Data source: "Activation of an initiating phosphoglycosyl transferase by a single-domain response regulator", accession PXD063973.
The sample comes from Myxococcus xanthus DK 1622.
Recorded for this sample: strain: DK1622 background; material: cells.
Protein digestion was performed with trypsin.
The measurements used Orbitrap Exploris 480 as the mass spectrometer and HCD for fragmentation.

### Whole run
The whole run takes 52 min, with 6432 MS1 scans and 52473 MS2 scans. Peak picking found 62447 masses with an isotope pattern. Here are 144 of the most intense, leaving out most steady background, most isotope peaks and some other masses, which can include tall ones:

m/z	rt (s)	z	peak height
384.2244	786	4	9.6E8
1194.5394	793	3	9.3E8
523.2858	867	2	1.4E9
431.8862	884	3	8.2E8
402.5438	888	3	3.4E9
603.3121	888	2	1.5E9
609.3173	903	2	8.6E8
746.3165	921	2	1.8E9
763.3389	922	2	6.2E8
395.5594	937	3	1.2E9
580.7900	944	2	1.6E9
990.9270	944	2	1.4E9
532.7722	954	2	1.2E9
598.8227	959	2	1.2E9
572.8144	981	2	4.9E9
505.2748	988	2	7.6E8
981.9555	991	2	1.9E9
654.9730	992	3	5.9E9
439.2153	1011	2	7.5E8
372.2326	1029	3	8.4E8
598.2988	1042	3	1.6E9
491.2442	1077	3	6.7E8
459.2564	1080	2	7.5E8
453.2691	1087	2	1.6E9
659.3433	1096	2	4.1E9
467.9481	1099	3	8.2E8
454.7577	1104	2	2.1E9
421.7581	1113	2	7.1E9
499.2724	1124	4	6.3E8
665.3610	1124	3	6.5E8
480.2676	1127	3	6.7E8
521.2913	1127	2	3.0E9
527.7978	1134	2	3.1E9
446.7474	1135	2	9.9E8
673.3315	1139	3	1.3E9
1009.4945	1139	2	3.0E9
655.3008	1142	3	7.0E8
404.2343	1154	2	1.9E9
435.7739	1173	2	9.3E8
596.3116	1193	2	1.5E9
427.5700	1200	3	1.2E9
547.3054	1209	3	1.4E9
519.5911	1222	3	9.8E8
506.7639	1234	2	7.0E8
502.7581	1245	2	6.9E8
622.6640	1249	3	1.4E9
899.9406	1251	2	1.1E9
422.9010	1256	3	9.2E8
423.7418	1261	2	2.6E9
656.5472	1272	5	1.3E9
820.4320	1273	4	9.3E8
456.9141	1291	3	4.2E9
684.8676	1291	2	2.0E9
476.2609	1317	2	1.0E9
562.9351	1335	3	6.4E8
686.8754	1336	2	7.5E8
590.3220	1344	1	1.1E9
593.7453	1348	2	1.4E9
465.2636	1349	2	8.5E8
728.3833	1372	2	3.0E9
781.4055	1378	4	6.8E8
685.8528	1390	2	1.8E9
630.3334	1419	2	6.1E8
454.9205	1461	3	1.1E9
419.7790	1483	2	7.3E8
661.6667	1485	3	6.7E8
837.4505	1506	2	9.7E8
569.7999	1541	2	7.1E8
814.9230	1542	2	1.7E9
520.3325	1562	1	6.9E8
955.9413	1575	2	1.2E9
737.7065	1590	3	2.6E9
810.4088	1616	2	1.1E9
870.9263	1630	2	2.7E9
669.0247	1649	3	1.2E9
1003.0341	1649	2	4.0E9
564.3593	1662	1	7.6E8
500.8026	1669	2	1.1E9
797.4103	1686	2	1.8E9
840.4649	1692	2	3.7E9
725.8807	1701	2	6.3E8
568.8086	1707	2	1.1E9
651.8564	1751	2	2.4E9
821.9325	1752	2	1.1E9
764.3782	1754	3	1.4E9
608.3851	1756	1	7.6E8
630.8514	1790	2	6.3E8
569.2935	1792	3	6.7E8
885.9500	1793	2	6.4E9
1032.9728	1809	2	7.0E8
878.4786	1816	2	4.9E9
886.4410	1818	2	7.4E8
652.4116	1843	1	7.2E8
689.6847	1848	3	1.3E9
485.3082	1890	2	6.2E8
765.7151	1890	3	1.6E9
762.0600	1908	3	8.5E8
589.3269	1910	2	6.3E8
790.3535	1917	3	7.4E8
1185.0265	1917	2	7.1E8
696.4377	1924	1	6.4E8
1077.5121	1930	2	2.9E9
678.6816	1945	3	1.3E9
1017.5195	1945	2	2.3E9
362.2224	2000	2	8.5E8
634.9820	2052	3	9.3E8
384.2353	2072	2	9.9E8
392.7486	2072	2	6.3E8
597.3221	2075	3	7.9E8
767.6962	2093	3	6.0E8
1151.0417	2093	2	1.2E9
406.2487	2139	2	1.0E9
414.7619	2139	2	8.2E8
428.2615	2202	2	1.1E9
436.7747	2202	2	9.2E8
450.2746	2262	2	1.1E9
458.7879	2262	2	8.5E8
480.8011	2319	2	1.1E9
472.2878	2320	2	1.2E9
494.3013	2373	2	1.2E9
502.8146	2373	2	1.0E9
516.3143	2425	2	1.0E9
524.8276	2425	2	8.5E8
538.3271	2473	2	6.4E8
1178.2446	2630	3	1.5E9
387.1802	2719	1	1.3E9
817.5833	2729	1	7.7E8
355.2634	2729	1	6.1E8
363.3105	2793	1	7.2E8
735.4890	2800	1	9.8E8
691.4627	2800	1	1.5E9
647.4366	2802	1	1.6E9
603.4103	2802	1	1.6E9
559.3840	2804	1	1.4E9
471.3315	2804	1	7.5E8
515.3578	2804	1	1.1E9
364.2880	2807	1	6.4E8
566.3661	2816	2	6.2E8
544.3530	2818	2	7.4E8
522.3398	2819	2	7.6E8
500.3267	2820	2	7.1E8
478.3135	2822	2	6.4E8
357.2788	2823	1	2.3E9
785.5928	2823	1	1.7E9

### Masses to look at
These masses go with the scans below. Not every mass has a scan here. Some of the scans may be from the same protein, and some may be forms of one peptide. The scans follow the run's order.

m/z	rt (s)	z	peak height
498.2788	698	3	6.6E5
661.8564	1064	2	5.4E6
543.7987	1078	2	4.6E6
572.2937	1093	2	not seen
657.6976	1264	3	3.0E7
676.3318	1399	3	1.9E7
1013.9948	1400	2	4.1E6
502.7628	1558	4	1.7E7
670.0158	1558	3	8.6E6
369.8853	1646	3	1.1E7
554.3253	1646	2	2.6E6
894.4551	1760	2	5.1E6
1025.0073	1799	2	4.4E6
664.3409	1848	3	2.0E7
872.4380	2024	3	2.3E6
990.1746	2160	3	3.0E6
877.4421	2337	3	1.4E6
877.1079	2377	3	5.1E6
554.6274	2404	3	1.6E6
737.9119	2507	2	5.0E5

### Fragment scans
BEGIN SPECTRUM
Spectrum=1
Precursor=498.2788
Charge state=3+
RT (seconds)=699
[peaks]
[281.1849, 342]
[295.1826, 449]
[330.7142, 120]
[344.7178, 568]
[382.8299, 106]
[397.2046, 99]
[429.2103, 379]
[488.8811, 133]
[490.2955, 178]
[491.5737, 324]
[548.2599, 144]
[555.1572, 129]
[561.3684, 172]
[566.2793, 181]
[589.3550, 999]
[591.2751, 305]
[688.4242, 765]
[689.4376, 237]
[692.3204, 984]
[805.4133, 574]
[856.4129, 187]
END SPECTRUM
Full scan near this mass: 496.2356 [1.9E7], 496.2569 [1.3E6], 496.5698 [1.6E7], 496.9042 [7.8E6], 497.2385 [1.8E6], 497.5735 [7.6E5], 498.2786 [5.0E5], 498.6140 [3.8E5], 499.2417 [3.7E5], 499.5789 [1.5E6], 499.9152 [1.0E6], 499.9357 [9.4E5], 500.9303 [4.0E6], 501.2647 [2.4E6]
Peak assignments:
* 589.3550 = b5+
* 692.3204 = y6+
* 688.4242 = b6+
* 805.4133 = y7+
* 344.7178 = b6++
* 295.1826 = b5++
* 591.2751 = y5+
* 490.2955 = b4+
Proposed peptides:
#1 HRPVVVITSNNEK (90%)
Protein: ATPase, AAA family (MXAN_7356, Q1CVV9)

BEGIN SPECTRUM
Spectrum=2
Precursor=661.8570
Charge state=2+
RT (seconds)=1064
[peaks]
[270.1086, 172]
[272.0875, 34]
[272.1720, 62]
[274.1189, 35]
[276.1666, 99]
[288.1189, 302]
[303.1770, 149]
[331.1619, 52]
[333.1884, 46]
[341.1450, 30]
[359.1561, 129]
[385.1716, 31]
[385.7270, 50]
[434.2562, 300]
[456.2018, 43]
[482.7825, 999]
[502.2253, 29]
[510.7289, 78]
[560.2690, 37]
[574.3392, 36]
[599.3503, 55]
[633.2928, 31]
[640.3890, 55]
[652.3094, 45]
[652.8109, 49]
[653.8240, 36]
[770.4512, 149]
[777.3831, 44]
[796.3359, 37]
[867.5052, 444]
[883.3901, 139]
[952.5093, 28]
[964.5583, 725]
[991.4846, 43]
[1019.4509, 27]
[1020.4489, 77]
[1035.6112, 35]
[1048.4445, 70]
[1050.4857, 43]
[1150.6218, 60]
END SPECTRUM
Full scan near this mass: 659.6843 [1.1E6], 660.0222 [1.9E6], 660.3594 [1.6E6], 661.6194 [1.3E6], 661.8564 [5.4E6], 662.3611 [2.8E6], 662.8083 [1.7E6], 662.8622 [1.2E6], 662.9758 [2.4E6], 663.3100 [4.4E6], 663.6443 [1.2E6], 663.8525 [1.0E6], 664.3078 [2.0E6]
Peak assignments:
* 482.7825 = y9++
* 964.5583 = y9+
* 867.5052 = y8+
* 288.1189 = b3+
* 434.2562 = y8++
* 270.1086 = b3-H2O+
* 770.4512 = y7+
* 359.1561 = b4+
* 1150.6218 = y11+
* 331.1619 = a4+
* 385.7270 = y7++
* 385.1716 = TDAP internal
* 341.1450 = b4-H2O+
Proposed peptides:
#1 ATDAPPPVQASIR (99%)
Protein: TIGR02270 family protein (MXAN_2095, Q1DAK0)

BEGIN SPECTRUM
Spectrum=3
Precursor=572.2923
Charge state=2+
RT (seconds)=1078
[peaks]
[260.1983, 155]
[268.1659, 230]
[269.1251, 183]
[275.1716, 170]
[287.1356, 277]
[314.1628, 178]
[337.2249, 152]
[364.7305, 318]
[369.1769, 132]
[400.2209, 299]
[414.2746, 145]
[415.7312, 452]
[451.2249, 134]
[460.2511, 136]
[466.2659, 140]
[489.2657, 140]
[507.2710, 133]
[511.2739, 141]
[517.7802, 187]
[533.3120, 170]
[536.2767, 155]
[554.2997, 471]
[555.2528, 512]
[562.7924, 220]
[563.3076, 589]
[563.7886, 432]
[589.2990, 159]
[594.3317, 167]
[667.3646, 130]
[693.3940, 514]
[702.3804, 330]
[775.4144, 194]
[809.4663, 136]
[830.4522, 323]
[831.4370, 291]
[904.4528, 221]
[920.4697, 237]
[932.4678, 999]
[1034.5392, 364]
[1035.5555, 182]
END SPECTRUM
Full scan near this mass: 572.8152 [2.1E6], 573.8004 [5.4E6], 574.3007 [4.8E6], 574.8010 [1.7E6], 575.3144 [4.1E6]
Peak assignments:
* 563.7886 = parent-NH3++
* 904.4528 = y7+
* 775.4144 = y6+
* 533.3120 = y4+
* 260.1983 = y2+
* 369.1769 = b3+
Proposed peptides:
#1 (pyro)-QKENQSWLK (90%)
Protein: Thioesterase domain protein (MXAN_2590, Q1D964)

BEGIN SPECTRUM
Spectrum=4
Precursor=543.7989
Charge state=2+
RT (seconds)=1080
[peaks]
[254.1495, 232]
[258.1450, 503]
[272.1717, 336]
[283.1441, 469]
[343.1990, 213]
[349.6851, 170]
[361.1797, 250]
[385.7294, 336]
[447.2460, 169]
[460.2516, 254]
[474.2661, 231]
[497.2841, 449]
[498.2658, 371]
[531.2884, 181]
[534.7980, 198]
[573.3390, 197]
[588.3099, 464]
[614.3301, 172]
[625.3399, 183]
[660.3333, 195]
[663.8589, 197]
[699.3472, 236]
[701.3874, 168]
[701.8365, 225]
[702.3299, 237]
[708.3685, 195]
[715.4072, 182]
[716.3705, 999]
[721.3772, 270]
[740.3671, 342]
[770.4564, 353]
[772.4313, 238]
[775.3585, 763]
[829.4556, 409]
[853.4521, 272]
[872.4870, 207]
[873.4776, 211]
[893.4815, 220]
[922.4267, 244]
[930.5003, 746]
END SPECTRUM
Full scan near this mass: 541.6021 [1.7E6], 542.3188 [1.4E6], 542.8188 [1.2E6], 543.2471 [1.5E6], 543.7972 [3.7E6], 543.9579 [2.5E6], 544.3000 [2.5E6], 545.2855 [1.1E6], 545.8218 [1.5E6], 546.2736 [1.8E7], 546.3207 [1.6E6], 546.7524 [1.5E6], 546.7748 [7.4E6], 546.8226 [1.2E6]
Peak assignments:
* 716.3705 = y6+
* 930.5003 = y8+
* 258.1450 = b3+
* 588.3099 = y5+
* 829.4556 = y7+
* 460.2516 = y4+
* 361.1797 = y3+
* 699.3472 = y6-NH3+
* 343.1990 = TLQ internal
* 534.7980 = parent-H2O++
* 349.6851 = y6-H2O++
Proposed peptides:
#1 GVTLQQVADR (99%)
Protein: DnaJ domain protein (MXAN_3349, Q1D726)
Likely co-fragmented peptide: SFIDQPGAPR (2+), giving y2+ 272.1717, y5+ 497.2841, y6+ 625.3399, y7+ 740.3671, y8+ 853.4521

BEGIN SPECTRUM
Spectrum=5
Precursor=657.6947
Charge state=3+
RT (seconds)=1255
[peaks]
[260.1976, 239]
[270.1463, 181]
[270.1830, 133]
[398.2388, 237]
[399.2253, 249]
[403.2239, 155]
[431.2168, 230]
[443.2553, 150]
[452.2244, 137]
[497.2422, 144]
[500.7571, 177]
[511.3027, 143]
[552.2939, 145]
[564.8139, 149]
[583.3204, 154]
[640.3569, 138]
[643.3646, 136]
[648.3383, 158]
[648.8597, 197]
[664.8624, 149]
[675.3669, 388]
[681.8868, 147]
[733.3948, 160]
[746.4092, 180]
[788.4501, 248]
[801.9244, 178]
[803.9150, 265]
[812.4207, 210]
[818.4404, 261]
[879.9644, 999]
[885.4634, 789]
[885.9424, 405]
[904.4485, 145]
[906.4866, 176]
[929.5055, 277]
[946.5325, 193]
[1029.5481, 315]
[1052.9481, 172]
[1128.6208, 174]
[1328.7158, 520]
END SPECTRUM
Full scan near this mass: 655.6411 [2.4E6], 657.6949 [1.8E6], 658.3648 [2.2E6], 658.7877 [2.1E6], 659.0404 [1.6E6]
Peak assignments:
* 879.9644 = y17++
* 1328.7158 = y13+
* 675.3669 = y6+
* 929.5055 = y18++
* 399.2253 = b8++
* 788.4501 = y7+
* 260.1976 = y2+
* 431.2168 = GVHH internal
* 812.4207 = b16-NH3++
* 648.8597 = b13++
* 946.5325 = y9+
* 801.9244 = y15++
* 733.3948 = y14++
* 583.3204 = b12-H2O++
* 664.8624 = y13++
* 643.3646 = b6+
* 270.1830 = b3+
Proposed peptides:
#1 IVGVHHPGLDSALSEQALK (99%)
Protein: ATPase, AAA family (MXAN_7356, Q1CVV9)

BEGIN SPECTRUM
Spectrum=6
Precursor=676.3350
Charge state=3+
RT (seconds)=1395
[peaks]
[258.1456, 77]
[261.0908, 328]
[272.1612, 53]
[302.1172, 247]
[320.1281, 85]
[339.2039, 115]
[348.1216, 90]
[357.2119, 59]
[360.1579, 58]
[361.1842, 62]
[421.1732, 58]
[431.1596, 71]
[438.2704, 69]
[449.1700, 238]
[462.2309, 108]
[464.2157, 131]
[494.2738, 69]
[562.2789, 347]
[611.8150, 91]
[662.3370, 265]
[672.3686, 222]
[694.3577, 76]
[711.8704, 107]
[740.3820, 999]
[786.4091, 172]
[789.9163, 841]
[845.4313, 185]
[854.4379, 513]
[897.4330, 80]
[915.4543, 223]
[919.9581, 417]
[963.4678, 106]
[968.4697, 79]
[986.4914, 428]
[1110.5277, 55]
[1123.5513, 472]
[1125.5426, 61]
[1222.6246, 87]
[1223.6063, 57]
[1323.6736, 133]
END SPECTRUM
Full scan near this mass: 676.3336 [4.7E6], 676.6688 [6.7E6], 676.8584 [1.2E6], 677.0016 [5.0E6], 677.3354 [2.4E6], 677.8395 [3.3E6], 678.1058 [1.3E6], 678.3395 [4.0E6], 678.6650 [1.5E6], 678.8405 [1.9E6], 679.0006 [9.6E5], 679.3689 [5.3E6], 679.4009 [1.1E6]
Peak assignments:
* 740.3820 = y14++
* 789.9163 = y15++
* 854.4379 = y16++
* 1123.5513 = y10+
* 986.4914 = y9+
* 919.9581 = y17++
* 562.2789 = y10++
* 261.0908 = ME internal
* 662.3370 = y12++
* 302.1172 = b3-H2O+
* 449.1700 = b4+
* 915.4543 = y8+
* 672.3686 = y6+
* 845.4313 = y16-H2O++
* 786.4091 = y7+
* 1323.6736 = y12+
* 462.2309 = y4+
* 711.8704 = y13++
* 963.4678 = y18++
* 611.8150 = y11++
* 348.1216 = SME internal
* 1222.6246 = y11+
* 320.1281 = b3+
* 258.1456 = GVT internal
* 431.1596 = b4-H2O+
* 361.1842 = y3+
* 357.2119 = VGVT internal
* 421.1732 = a4+
* 360.1579 = MEV internal
* 272.1612 = LTG internal
Proposed peptides:
#1 TSMEVGVTVHAENPLTGER (99%)
Protein: Thioesterase domain protein (MXAN_2590, Q1D964)

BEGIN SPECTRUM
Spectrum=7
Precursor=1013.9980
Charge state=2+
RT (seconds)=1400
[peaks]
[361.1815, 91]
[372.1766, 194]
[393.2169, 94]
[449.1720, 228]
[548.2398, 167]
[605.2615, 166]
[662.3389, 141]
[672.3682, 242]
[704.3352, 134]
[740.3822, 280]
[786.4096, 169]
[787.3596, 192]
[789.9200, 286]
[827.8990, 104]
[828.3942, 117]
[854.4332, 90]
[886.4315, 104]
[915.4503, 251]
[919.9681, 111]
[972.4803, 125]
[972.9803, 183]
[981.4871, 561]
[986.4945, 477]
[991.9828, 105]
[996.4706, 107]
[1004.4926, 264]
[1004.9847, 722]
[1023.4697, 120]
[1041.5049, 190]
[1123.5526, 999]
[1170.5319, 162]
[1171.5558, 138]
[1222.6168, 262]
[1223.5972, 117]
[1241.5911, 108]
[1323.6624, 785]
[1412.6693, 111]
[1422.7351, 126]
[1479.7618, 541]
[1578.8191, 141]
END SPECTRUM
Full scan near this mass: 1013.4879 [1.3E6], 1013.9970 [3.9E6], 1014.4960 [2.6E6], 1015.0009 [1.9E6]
Same neutral mass as scan 6, at another charge and at about the same time. The peaks in common include that scan's y10+, y11+, y12+, y12++, y14++, y15++, y16++ and y17++.
Peak assignments:
* 1123.5526 = y10+
* 1323.6624 = y12+
* 1004.9847 = parent-H2O++
* 1479.7618 = y14+
* 986.4945 = y9+
* 789.9200 = y15++
* 740.3822 = y14++
* 1222.6168 = y11+
* 915.4503 = y8+
* 672.3682 = y6+
* 449.1720 = b4+
* 787.3596 = b8-H2O+
* 1041.5049 = b10+
* 786.4096 = y7+
* 548.2398 = b5+
* 605.2615 = b6+
* 662.3389 = y12++
* 1578.8191 = y15+
* 704.3352 = b7+
* 1422.7351 = y13+
* 919.9681 = y17++
* 1241.5911 = b12+
* 886.4315 = b9-H2O+
* 361.1815 = y3+
* 854.4332 = y16++
Proposed peptides:
#1 TSMEVGVTVHAENPLTGER (99%)
Protein: Thioesterase domain protein (MXAN_2590, Q1D964)

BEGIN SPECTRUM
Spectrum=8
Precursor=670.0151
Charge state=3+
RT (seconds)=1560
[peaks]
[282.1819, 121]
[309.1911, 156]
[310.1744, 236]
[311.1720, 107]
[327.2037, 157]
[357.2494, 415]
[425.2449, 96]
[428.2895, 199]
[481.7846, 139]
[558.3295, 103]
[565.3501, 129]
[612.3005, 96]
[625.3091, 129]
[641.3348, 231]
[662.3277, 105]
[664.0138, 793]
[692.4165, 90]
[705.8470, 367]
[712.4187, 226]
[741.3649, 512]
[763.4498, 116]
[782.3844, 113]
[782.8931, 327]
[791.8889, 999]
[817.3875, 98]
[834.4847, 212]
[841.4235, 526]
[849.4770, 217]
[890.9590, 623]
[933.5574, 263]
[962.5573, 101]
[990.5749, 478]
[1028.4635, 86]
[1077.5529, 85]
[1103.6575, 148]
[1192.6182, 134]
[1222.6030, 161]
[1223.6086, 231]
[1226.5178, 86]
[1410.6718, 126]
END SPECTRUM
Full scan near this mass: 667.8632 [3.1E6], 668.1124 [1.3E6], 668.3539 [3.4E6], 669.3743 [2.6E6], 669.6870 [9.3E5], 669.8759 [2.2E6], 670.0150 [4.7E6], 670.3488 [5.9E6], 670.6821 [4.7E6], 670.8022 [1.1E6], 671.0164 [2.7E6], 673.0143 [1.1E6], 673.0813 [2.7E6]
Peak assignments:
* 791.8889 = y14++
* 664.0138 = parent-H2O+++
* 890.9590 = y16++
* 841.4235 = y15++
* 741.3649 = y13++
* 357.2494 = y3+
* 705.8470 = y12++
* 782.8931 = y14-H2O++
* 310.1744 = b3-NH3+
* 712.4187 = y6+
* 849.4770 = y7+
* 428.2895 = y4+
* 327.2037 = b3+
* 309.1911 = b3-H2O+
* 481.7846 = y8++
* 1192.6182 = y10+
* 565.3501 = y5+
* 1410.6718 = y12+
* 282.1819 = API internal
* 662.3277 = y11++
* 962.5573 = y8+
* 817.3875 = b15-H2O++
* 425.2449 = y7++
* 1028.4635 = b10-H2O+
Proposed peptides:
#1 QVVVTASMDDLHFHAPIK (99%)
Protein: Thioesterase domain protein (MXAN_2590, Q1D964)
Likely co-fragmented peptide: IASVIHAAAVGLES (2+), giving b8+ 763.4498, b9+ 834.4847, b10+ 933.5574, b11+ 990.5749, b12+ 1103.6575

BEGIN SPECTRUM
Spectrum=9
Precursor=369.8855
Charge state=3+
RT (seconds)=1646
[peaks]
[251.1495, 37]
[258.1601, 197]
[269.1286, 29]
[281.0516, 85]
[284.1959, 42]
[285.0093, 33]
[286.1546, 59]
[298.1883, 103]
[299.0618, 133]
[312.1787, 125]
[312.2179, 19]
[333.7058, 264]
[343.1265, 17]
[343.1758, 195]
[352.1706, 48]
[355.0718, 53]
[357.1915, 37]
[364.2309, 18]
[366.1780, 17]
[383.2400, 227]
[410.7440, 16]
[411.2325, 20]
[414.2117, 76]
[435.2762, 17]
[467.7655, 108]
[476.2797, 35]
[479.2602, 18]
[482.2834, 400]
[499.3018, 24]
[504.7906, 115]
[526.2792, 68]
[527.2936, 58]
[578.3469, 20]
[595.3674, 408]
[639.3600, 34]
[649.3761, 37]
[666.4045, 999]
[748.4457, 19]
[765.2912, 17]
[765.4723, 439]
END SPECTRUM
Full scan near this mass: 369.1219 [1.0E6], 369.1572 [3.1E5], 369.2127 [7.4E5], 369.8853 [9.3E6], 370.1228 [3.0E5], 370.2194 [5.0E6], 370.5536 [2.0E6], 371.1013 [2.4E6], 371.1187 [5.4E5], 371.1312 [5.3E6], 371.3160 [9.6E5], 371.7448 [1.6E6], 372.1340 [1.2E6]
Peak assignments:
* 666.4045 = y6+
* 765.4723 = y7+
* 595.3674 = y5+
* 482.2834 = y4+
* 333.7058 = y6++
* 383.2400 = y7++
* 258.1601 = WV-CO internal
* 343.1758 = b3+
* 504.7906 = y9++
* 467.7655 = y8-NH3++
* 298.1883 = y5++
* 414.2117 = GWVA internal
* 286.1546 = WV internal
* 352.1706 = y3-NH3+
* 284.1959 = VAL internal
* 251.1495 = LH internal
* 649.3761 = y6-NH3+
* 357.1915 = WVA internal
* 476.2797 = y8++
* 578.3469 = y5-NH3+
* 748.4457 = y7-NH3+
Proposed peptides:
#1 VGWVALLHGR (98%)
Protein: Thioesterase domain protein (MXAN_2590, Q1D964)

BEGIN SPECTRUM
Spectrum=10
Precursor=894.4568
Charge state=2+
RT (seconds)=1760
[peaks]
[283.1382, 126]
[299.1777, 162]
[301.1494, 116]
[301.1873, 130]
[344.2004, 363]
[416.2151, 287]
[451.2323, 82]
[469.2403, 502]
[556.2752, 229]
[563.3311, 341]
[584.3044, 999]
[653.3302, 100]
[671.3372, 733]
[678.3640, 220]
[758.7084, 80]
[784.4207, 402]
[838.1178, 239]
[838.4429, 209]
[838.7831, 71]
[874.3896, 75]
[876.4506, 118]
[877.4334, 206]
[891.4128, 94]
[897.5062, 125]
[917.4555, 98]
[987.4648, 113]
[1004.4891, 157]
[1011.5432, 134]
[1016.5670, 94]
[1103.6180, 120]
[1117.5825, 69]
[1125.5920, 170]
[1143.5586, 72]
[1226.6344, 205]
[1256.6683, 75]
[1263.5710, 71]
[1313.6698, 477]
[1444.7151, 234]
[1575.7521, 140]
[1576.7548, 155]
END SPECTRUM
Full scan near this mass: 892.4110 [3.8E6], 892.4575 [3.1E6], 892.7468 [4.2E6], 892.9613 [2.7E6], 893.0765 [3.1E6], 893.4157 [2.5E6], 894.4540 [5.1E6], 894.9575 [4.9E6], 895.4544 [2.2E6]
Peak assignments: no assignments
Proposed peptides: unidentified

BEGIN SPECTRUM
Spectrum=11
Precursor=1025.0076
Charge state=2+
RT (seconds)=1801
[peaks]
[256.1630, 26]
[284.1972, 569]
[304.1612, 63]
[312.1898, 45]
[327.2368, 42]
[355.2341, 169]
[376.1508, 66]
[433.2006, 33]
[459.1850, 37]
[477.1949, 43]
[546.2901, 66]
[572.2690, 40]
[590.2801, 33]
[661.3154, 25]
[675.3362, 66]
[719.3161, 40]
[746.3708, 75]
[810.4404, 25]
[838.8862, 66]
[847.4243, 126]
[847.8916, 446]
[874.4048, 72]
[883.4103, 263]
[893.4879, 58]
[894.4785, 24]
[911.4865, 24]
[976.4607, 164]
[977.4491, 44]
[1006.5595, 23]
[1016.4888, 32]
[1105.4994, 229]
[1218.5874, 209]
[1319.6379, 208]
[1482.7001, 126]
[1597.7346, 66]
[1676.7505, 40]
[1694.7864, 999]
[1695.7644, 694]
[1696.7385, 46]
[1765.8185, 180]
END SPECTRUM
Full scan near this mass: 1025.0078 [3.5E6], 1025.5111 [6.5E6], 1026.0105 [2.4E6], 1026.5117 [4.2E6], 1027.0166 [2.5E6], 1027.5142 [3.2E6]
Peak assignments:
* 1694.7864 = y14+
* 284.1972 = b3+
* 847.8916 = y14++
* 883.4103 = y15++
* 1105.4994 = y9+
* 1218.5874 = y10+
* 1319.6379 = y11+
* 1765.8185 = y15+
* 355.2341 = b4+
* 976.4607 = y8+
* 847.4243 = y7+
* 1482.7001 = y12+
* 746.3708 = y6+
* 874.4048 = y15-H2O++
* 546.2901 = y4+
* 675.3362 = y5+
* 376.1508 = PDY internal
* 1597.7346 = y13+
* 838.8862 = y14-H2O++
* 304.1612 = y2+
* 1676.7505 = y14-H2O+
* 433.2006 = y3+
* 590.2801 = PDYTL internal
* 1016.4888 = parent-NH3++
Proposed peptides:
#1 ALVAPDYTLEETAELEER (99%)
Protein: TIGR02270 family protein (MXAN_2095, Q1DAK0)

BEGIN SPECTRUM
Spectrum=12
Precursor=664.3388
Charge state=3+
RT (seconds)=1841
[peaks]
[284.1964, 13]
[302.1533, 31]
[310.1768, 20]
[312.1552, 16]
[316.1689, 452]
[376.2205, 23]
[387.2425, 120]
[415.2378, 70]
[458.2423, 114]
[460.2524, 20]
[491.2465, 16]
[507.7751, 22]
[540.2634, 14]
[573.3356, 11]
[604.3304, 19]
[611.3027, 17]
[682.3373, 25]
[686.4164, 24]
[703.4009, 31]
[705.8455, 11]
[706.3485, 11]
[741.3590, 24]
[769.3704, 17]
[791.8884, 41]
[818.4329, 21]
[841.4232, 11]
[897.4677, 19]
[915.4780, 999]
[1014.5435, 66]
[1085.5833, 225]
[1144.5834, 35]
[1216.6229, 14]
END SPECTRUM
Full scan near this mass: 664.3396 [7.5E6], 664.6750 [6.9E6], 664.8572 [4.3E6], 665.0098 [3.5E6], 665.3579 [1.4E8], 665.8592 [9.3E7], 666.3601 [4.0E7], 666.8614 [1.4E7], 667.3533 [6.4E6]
Relative to scan 8, the neutral mass is about 17.03 Da lighter. The peaks in common include that scan's y12++, y13++, y14++ and y15++. Moved by the same mass: that scan's b3+ to 310.1768.
Peak assignments:
* 791.8884 = y14++
* 741.3590 = y13++
* 310.1768 = b3+
* 706.3485 = y12++ iso1
* 705.8455 = y12++
* 841.4232 = y15++
Proposed peptides:
#1 (pyro)-QVVVTASMDDLHFHAPIK (60%)
Protein: Thioesterase domain protein (MXAN_2590, Q1D964), if the peptide is right

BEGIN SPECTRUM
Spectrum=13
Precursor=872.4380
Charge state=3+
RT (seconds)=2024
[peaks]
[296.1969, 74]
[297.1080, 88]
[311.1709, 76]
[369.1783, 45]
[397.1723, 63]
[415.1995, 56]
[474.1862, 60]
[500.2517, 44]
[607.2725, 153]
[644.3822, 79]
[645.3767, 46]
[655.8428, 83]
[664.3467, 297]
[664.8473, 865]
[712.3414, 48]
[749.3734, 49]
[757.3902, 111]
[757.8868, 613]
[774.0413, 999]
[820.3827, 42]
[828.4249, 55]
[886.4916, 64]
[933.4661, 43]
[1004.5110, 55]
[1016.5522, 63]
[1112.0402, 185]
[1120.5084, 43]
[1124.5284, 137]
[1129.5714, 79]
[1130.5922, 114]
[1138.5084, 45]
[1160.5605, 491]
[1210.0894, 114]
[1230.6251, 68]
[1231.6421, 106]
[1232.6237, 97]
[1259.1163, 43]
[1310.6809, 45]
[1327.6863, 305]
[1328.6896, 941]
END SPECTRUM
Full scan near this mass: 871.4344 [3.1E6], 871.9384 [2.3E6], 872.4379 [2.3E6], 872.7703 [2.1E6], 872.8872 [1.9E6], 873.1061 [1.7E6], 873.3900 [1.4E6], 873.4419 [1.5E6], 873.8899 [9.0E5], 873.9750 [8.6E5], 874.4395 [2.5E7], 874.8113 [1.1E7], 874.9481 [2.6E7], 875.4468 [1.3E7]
Peak assignments:
* 774.0413 = y20+++
* 1160.5605 = y20++
* 1112.0402 = y19++
* 1210.0894 = y21++
* 296.1969 = b3+
* 712.3414 = y12++
* 933.4661 = b17-H2O++
* 820.3827 = y14++
Proposed peptides:
#1 VPVPPLLMETDADRMAFQEAQTR (60%)
Protein: Thioesterase domain protein (MXAN_2590, Q1D964), if the peptide is right

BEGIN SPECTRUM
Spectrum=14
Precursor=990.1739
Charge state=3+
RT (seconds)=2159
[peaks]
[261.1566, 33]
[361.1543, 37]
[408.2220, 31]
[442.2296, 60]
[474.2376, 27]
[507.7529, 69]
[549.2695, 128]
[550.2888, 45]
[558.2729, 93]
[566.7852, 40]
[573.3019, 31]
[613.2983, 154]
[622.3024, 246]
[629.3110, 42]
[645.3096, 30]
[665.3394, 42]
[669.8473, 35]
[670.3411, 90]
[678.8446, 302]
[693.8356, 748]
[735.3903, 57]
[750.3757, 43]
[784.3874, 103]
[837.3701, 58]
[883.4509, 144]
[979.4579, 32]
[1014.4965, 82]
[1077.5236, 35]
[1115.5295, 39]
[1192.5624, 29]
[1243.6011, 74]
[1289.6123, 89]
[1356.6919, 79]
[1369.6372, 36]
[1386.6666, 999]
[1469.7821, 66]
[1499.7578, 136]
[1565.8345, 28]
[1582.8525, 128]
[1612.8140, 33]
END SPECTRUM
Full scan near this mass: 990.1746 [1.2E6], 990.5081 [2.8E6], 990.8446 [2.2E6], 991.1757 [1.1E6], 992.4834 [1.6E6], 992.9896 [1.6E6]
Peak assignments:
* 1386.6666 = y14+
* 693.8356 = y14++
* 678.8446 = b12++
* 622.3024 = b11++
* 613.2983 = b11-H2O++
* 883.4509 = b8+
* 1499.7578 = y15+
* 1582.8525 = b14+
* 549.2695 = b10-H2O++
* 784.3874 = b7+
* 558.2729 = b10++
* 670.3411 = b12-NH3++
* 1289.6123 = y13+
* 1014.4965 = b9+
* 1356.6919 = b12+
* 1243.6011 = b11+
* 507.7529 = b9++
* 1469.7821 = b13+
* 442.2296 = b8++
* 735.3903 = b13++
* 550.2888 = y6+
* 750.3757 = y15++
* 1115.5295 = b10+
* 361.1543 = MTQ internal
* 1369.6372 = y14-NH3+
* 1077.5236 = y11+
* 669.8473 = b12-H2O++
* 1612.8140 = y16+
* 261.1566 = y3+
* 408.2220 = y4+
* 645.3096 = y13++
* 1192.5624 = y12+
* 1565.8345 = b14-NH3+
* 474.2376 = MTQL internal
Proposed peptides:
#1 NPKDTEVVMTQLILPPDANNLDAAFGGK (99%)
Protein: Thioesterase domain protein (MXAN_2590, Q1D964)

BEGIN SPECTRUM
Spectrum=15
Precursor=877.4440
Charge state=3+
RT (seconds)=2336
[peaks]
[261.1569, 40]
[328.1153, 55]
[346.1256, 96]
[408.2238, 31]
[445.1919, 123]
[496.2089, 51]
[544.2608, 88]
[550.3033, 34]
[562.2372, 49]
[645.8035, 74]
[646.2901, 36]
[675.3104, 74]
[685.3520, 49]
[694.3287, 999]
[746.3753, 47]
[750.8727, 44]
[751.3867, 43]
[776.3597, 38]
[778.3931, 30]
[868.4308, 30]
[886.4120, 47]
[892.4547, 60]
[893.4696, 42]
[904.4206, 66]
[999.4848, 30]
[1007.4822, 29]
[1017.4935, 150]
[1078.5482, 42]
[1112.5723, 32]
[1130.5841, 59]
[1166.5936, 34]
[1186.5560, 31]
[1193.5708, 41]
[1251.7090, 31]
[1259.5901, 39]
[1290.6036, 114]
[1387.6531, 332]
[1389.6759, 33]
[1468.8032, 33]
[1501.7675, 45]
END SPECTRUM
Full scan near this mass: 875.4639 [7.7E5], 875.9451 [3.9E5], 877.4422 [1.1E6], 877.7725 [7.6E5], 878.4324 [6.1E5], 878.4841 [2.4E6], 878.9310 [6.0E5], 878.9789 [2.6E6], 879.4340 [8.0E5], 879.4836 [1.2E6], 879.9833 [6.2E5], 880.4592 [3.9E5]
Peak assignments:
* 694.3287 = y14++
* 1387.6531 = y14+
* 1017.4935 = b9+
* 445.1919 = b4+
* 1290.6036 = y13+
* 346.1256 = b3+
* 544.2608 = b5+
* 645.8035 = y13++
* 675.3104 = b6+
* 904.4206 = b8+
* 892.4547 = y9+
* 1130.5841 = b10+
* 328.1153 = b3-H2O+
* 496.2089 = PPDAN(deam) internal
* 886.4120 = b8-H2O+
* 750.8727 = y15++
* 261.1569 = y3+
* 776.3597 = b7+
* 550.3033 = y6+
* 1112.5723 = b10-H2O+
* 408.2238 = y4+
* 999.4848 = b9-H2O+
* 1007.4822 = y10+
Proposed peptides:
#1 DTEVVMTQLILPPDAN(deam)NLDAAFGGK (85%)
Protein: Thioesterase domain protein (MXAN_2590, Q1D964)

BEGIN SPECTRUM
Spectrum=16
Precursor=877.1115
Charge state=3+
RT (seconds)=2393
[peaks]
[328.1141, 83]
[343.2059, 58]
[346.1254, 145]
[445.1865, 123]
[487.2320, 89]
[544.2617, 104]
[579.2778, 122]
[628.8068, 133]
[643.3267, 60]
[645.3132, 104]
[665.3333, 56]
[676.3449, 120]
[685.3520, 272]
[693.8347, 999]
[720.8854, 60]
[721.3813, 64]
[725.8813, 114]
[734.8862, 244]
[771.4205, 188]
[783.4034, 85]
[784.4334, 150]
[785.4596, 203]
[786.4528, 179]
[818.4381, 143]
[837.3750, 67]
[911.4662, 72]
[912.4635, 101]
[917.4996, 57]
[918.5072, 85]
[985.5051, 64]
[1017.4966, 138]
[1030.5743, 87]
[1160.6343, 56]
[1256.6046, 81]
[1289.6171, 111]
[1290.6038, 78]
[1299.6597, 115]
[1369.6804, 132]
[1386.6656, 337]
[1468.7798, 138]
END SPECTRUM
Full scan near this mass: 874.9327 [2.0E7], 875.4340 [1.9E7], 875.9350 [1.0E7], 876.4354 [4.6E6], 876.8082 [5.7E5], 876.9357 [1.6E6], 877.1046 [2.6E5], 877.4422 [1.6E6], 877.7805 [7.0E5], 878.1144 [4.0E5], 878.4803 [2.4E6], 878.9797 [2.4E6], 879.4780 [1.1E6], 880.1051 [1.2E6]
Relative to scan 15, this peptide measures about 1.00 Da lighter. Recurring here: that scan's b3+, b5+ and b9+. Moved by the same mass, divided by the ion's charge: that scan's y13+ to 1289.6171, y13++ to 645.3132, y14+ to 1386.6656, y14++ to 693.8347.
Peak assignments:
* 693.8347 = y14++
* 1386.6656 = y14+
* 346.1254 = b3+
* 1017.4966 = b9+
* 1289.6171 = y13+
* 544.2617 = b5+
* 645.3132 = y13++
* 328.1141 = b3-H2O+
* 665.3333 = y7+
Proposed peptides:
#1 DTEVVMTQLILPPDANNLDAAFGGK (90%)
Protein: Thioesterase domain protein (MXAN_2590, Q1D964)

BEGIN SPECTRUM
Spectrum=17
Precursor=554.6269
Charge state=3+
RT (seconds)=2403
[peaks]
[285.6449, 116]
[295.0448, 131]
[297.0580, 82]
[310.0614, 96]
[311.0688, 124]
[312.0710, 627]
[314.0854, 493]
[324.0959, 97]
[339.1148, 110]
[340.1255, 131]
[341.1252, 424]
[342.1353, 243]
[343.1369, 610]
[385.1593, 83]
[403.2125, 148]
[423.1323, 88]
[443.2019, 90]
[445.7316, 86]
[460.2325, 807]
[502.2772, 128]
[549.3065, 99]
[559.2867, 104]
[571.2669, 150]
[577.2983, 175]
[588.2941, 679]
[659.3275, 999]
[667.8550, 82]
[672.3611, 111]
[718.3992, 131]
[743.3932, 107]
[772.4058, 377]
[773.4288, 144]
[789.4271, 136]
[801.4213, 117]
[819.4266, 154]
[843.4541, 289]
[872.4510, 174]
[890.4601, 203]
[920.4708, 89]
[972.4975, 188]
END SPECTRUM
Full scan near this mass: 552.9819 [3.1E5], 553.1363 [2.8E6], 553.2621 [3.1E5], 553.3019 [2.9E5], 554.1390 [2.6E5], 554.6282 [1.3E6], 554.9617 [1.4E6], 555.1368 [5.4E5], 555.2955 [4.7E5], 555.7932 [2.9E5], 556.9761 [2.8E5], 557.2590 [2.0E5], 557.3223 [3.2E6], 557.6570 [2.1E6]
Peak assignments:
* 659.3275 = y6+
* 460.2325 = y4+
* 588.2941 = y5+
* 772.4058 = y7+
* 843.4541 = y8+
* 890.4601 = b9+
* 972.4975 = y9+
* 577.2983 = b6+
* 872.4510 = b9-H2O+
* 819.4266 = b8+
* 571.2669 = y5-NH3+
* 403.2125 = y3+
* 801.4213 = b8-H2O+
* 672.3611 = b7-H2O+
* 559.2867 = b6-H2O+
* 549.3065 = a6+
* 443.2019 = y4-NH3+
Proposed peptides:
#1 FTGASLLEALAQGPMR (99%)
Protein: TIGR02270 family protein (MXAN_2095, Q1DAK0)

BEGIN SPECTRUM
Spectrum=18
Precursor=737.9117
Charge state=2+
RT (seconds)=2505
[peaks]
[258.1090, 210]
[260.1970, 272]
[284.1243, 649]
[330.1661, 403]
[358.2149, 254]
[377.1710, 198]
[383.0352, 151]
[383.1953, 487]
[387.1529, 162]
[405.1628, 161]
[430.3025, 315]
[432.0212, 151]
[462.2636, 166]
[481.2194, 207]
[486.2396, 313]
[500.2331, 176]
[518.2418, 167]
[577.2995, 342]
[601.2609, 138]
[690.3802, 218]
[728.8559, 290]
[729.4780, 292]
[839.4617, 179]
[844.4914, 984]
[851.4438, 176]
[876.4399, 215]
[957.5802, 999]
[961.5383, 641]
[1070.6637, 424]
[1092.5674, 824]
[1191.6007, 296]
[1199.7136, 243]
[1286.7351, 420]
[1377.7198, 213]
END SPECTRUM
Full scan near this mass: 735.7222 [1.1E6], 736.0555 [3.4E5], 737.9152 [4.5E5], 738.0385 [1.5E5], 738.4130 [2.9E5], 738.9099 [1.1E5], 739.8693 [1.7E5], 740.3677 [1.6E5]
Peak assignments:
* 957.5802 = y8+
* 844.4914 = y7+
* 1070.6637 = y9+
* 1286.7351 = y11+
* 330.1661 = SEL internal
* 430.3025 = y4+
* 260.1970 = y2+
* 1199.7136 = y10+
* 258.1090 = b3-H2O+
* 500.2331 = b5-H2O+
* 518.2418 = b5+
* 387.1529 = b4-H2O+
* 405.1628 = b4+
Proposed peptides:
#1 STSELIDWIAVLK (99%)
Protein: ATPase, AAA family (MXAN_7356, Q1CVV9)

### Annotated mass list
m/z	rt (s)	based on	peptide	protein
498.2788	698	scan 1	HRPVVVITSNNEK	ATPase, AAA family (Q1CVV9)
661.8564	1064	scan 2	ATDAPPPVQASIR	TIGR02270 family protein (Q1DAK0)
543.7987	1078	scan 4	GVTLQQVADR	DnaJ domain protein (Q1D726)
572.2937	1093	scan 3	(pyro)-QKENQSWLK	Thioesterase domain protein (Q1D964)
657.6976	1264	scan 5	IVGVHHPGLDSALSEQALK	ATPase, AAA family (Q1CVV9)
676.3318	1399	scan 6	TSMEVGVTVHAENPLTGER	Thioesterase domain protein (Q1D964)
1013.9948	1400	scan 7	TSMEVGVTVHAENPLTGER	Thioesterase domain protein (Q1D964)
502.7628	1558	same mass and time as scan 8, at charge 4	QVVVTASMDDLHFHAPIK	Thioesterase domain protein (Q1D964)
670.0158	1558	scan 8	QVVVTASMDDLHFHAPIK	Thioesterase domain protein (Q1D964)
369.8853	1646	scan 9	VGWVALLHGR	Thioesterase domain protein (Q1D964)
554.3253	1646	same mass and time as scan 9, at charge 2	VGWVALLHGR	Thioesterase domain protein (Q1D964)
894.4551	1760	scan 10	no label	-
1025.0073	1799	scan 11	ALVAPDYTLEETAELEER	TIGR02270 family protein (Q1DAK0)
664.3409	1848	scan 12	(pyro)-QVVVTASMDDLHFHAPIK (uncertain)	Thioesterase domain protein (Q1D964), if the peptide is right
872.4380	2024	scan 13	VPVPPLLMETDADRMAFQEAQTR (uncertain)	Thioesterase domain protein (Q1D964), if the peptide is right
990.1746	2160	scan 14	NPKDTEVVMTQLILPPDANNLDAAFGGK	Thioesterase domain protein (Q1D964)
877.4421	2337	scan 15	DTEVVMTQLILPPDAN(deam)NLDAAFGGK	Thioesterase domain protein (Q1D964)
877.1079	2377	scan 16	DTEVVMTQLILPPDANNLDAAFGGK	Thioesterase domain protein (Q1D964)
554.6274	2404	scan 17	FTGASLLEALAQGPMR	TIGR02270 family protein (Q1DAK0)
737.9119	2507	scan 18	STSELIDWIAVLK	ATPase, AAA family (Q1CVV9)

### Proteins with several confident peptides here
- Scans 1, 5 and 18: 3 peptides of ATPase, AAA family (MXAN_7356, Q1CVV9). These scans cover residues 163-175, 201-219 and 235-247 of its 288 residues.
- Scans 2, 11 and 17: 3 peptides of TIGR02270 family protein (MXAN_2095, Q1DAK0). These scans cover residues 23-40, 95-107 and 362-377 of its 426 residues.
- Scans 3, 6, 7, 8, 9, 14, 15 and 16: 6 peptides of Thioesterase domain protein (MXAN_2590, Q1D964). These scans cover residues 8-35, 54-81, 88-106 and 156-164 of its 172 residues. Scans 12 and 13 may belong here too.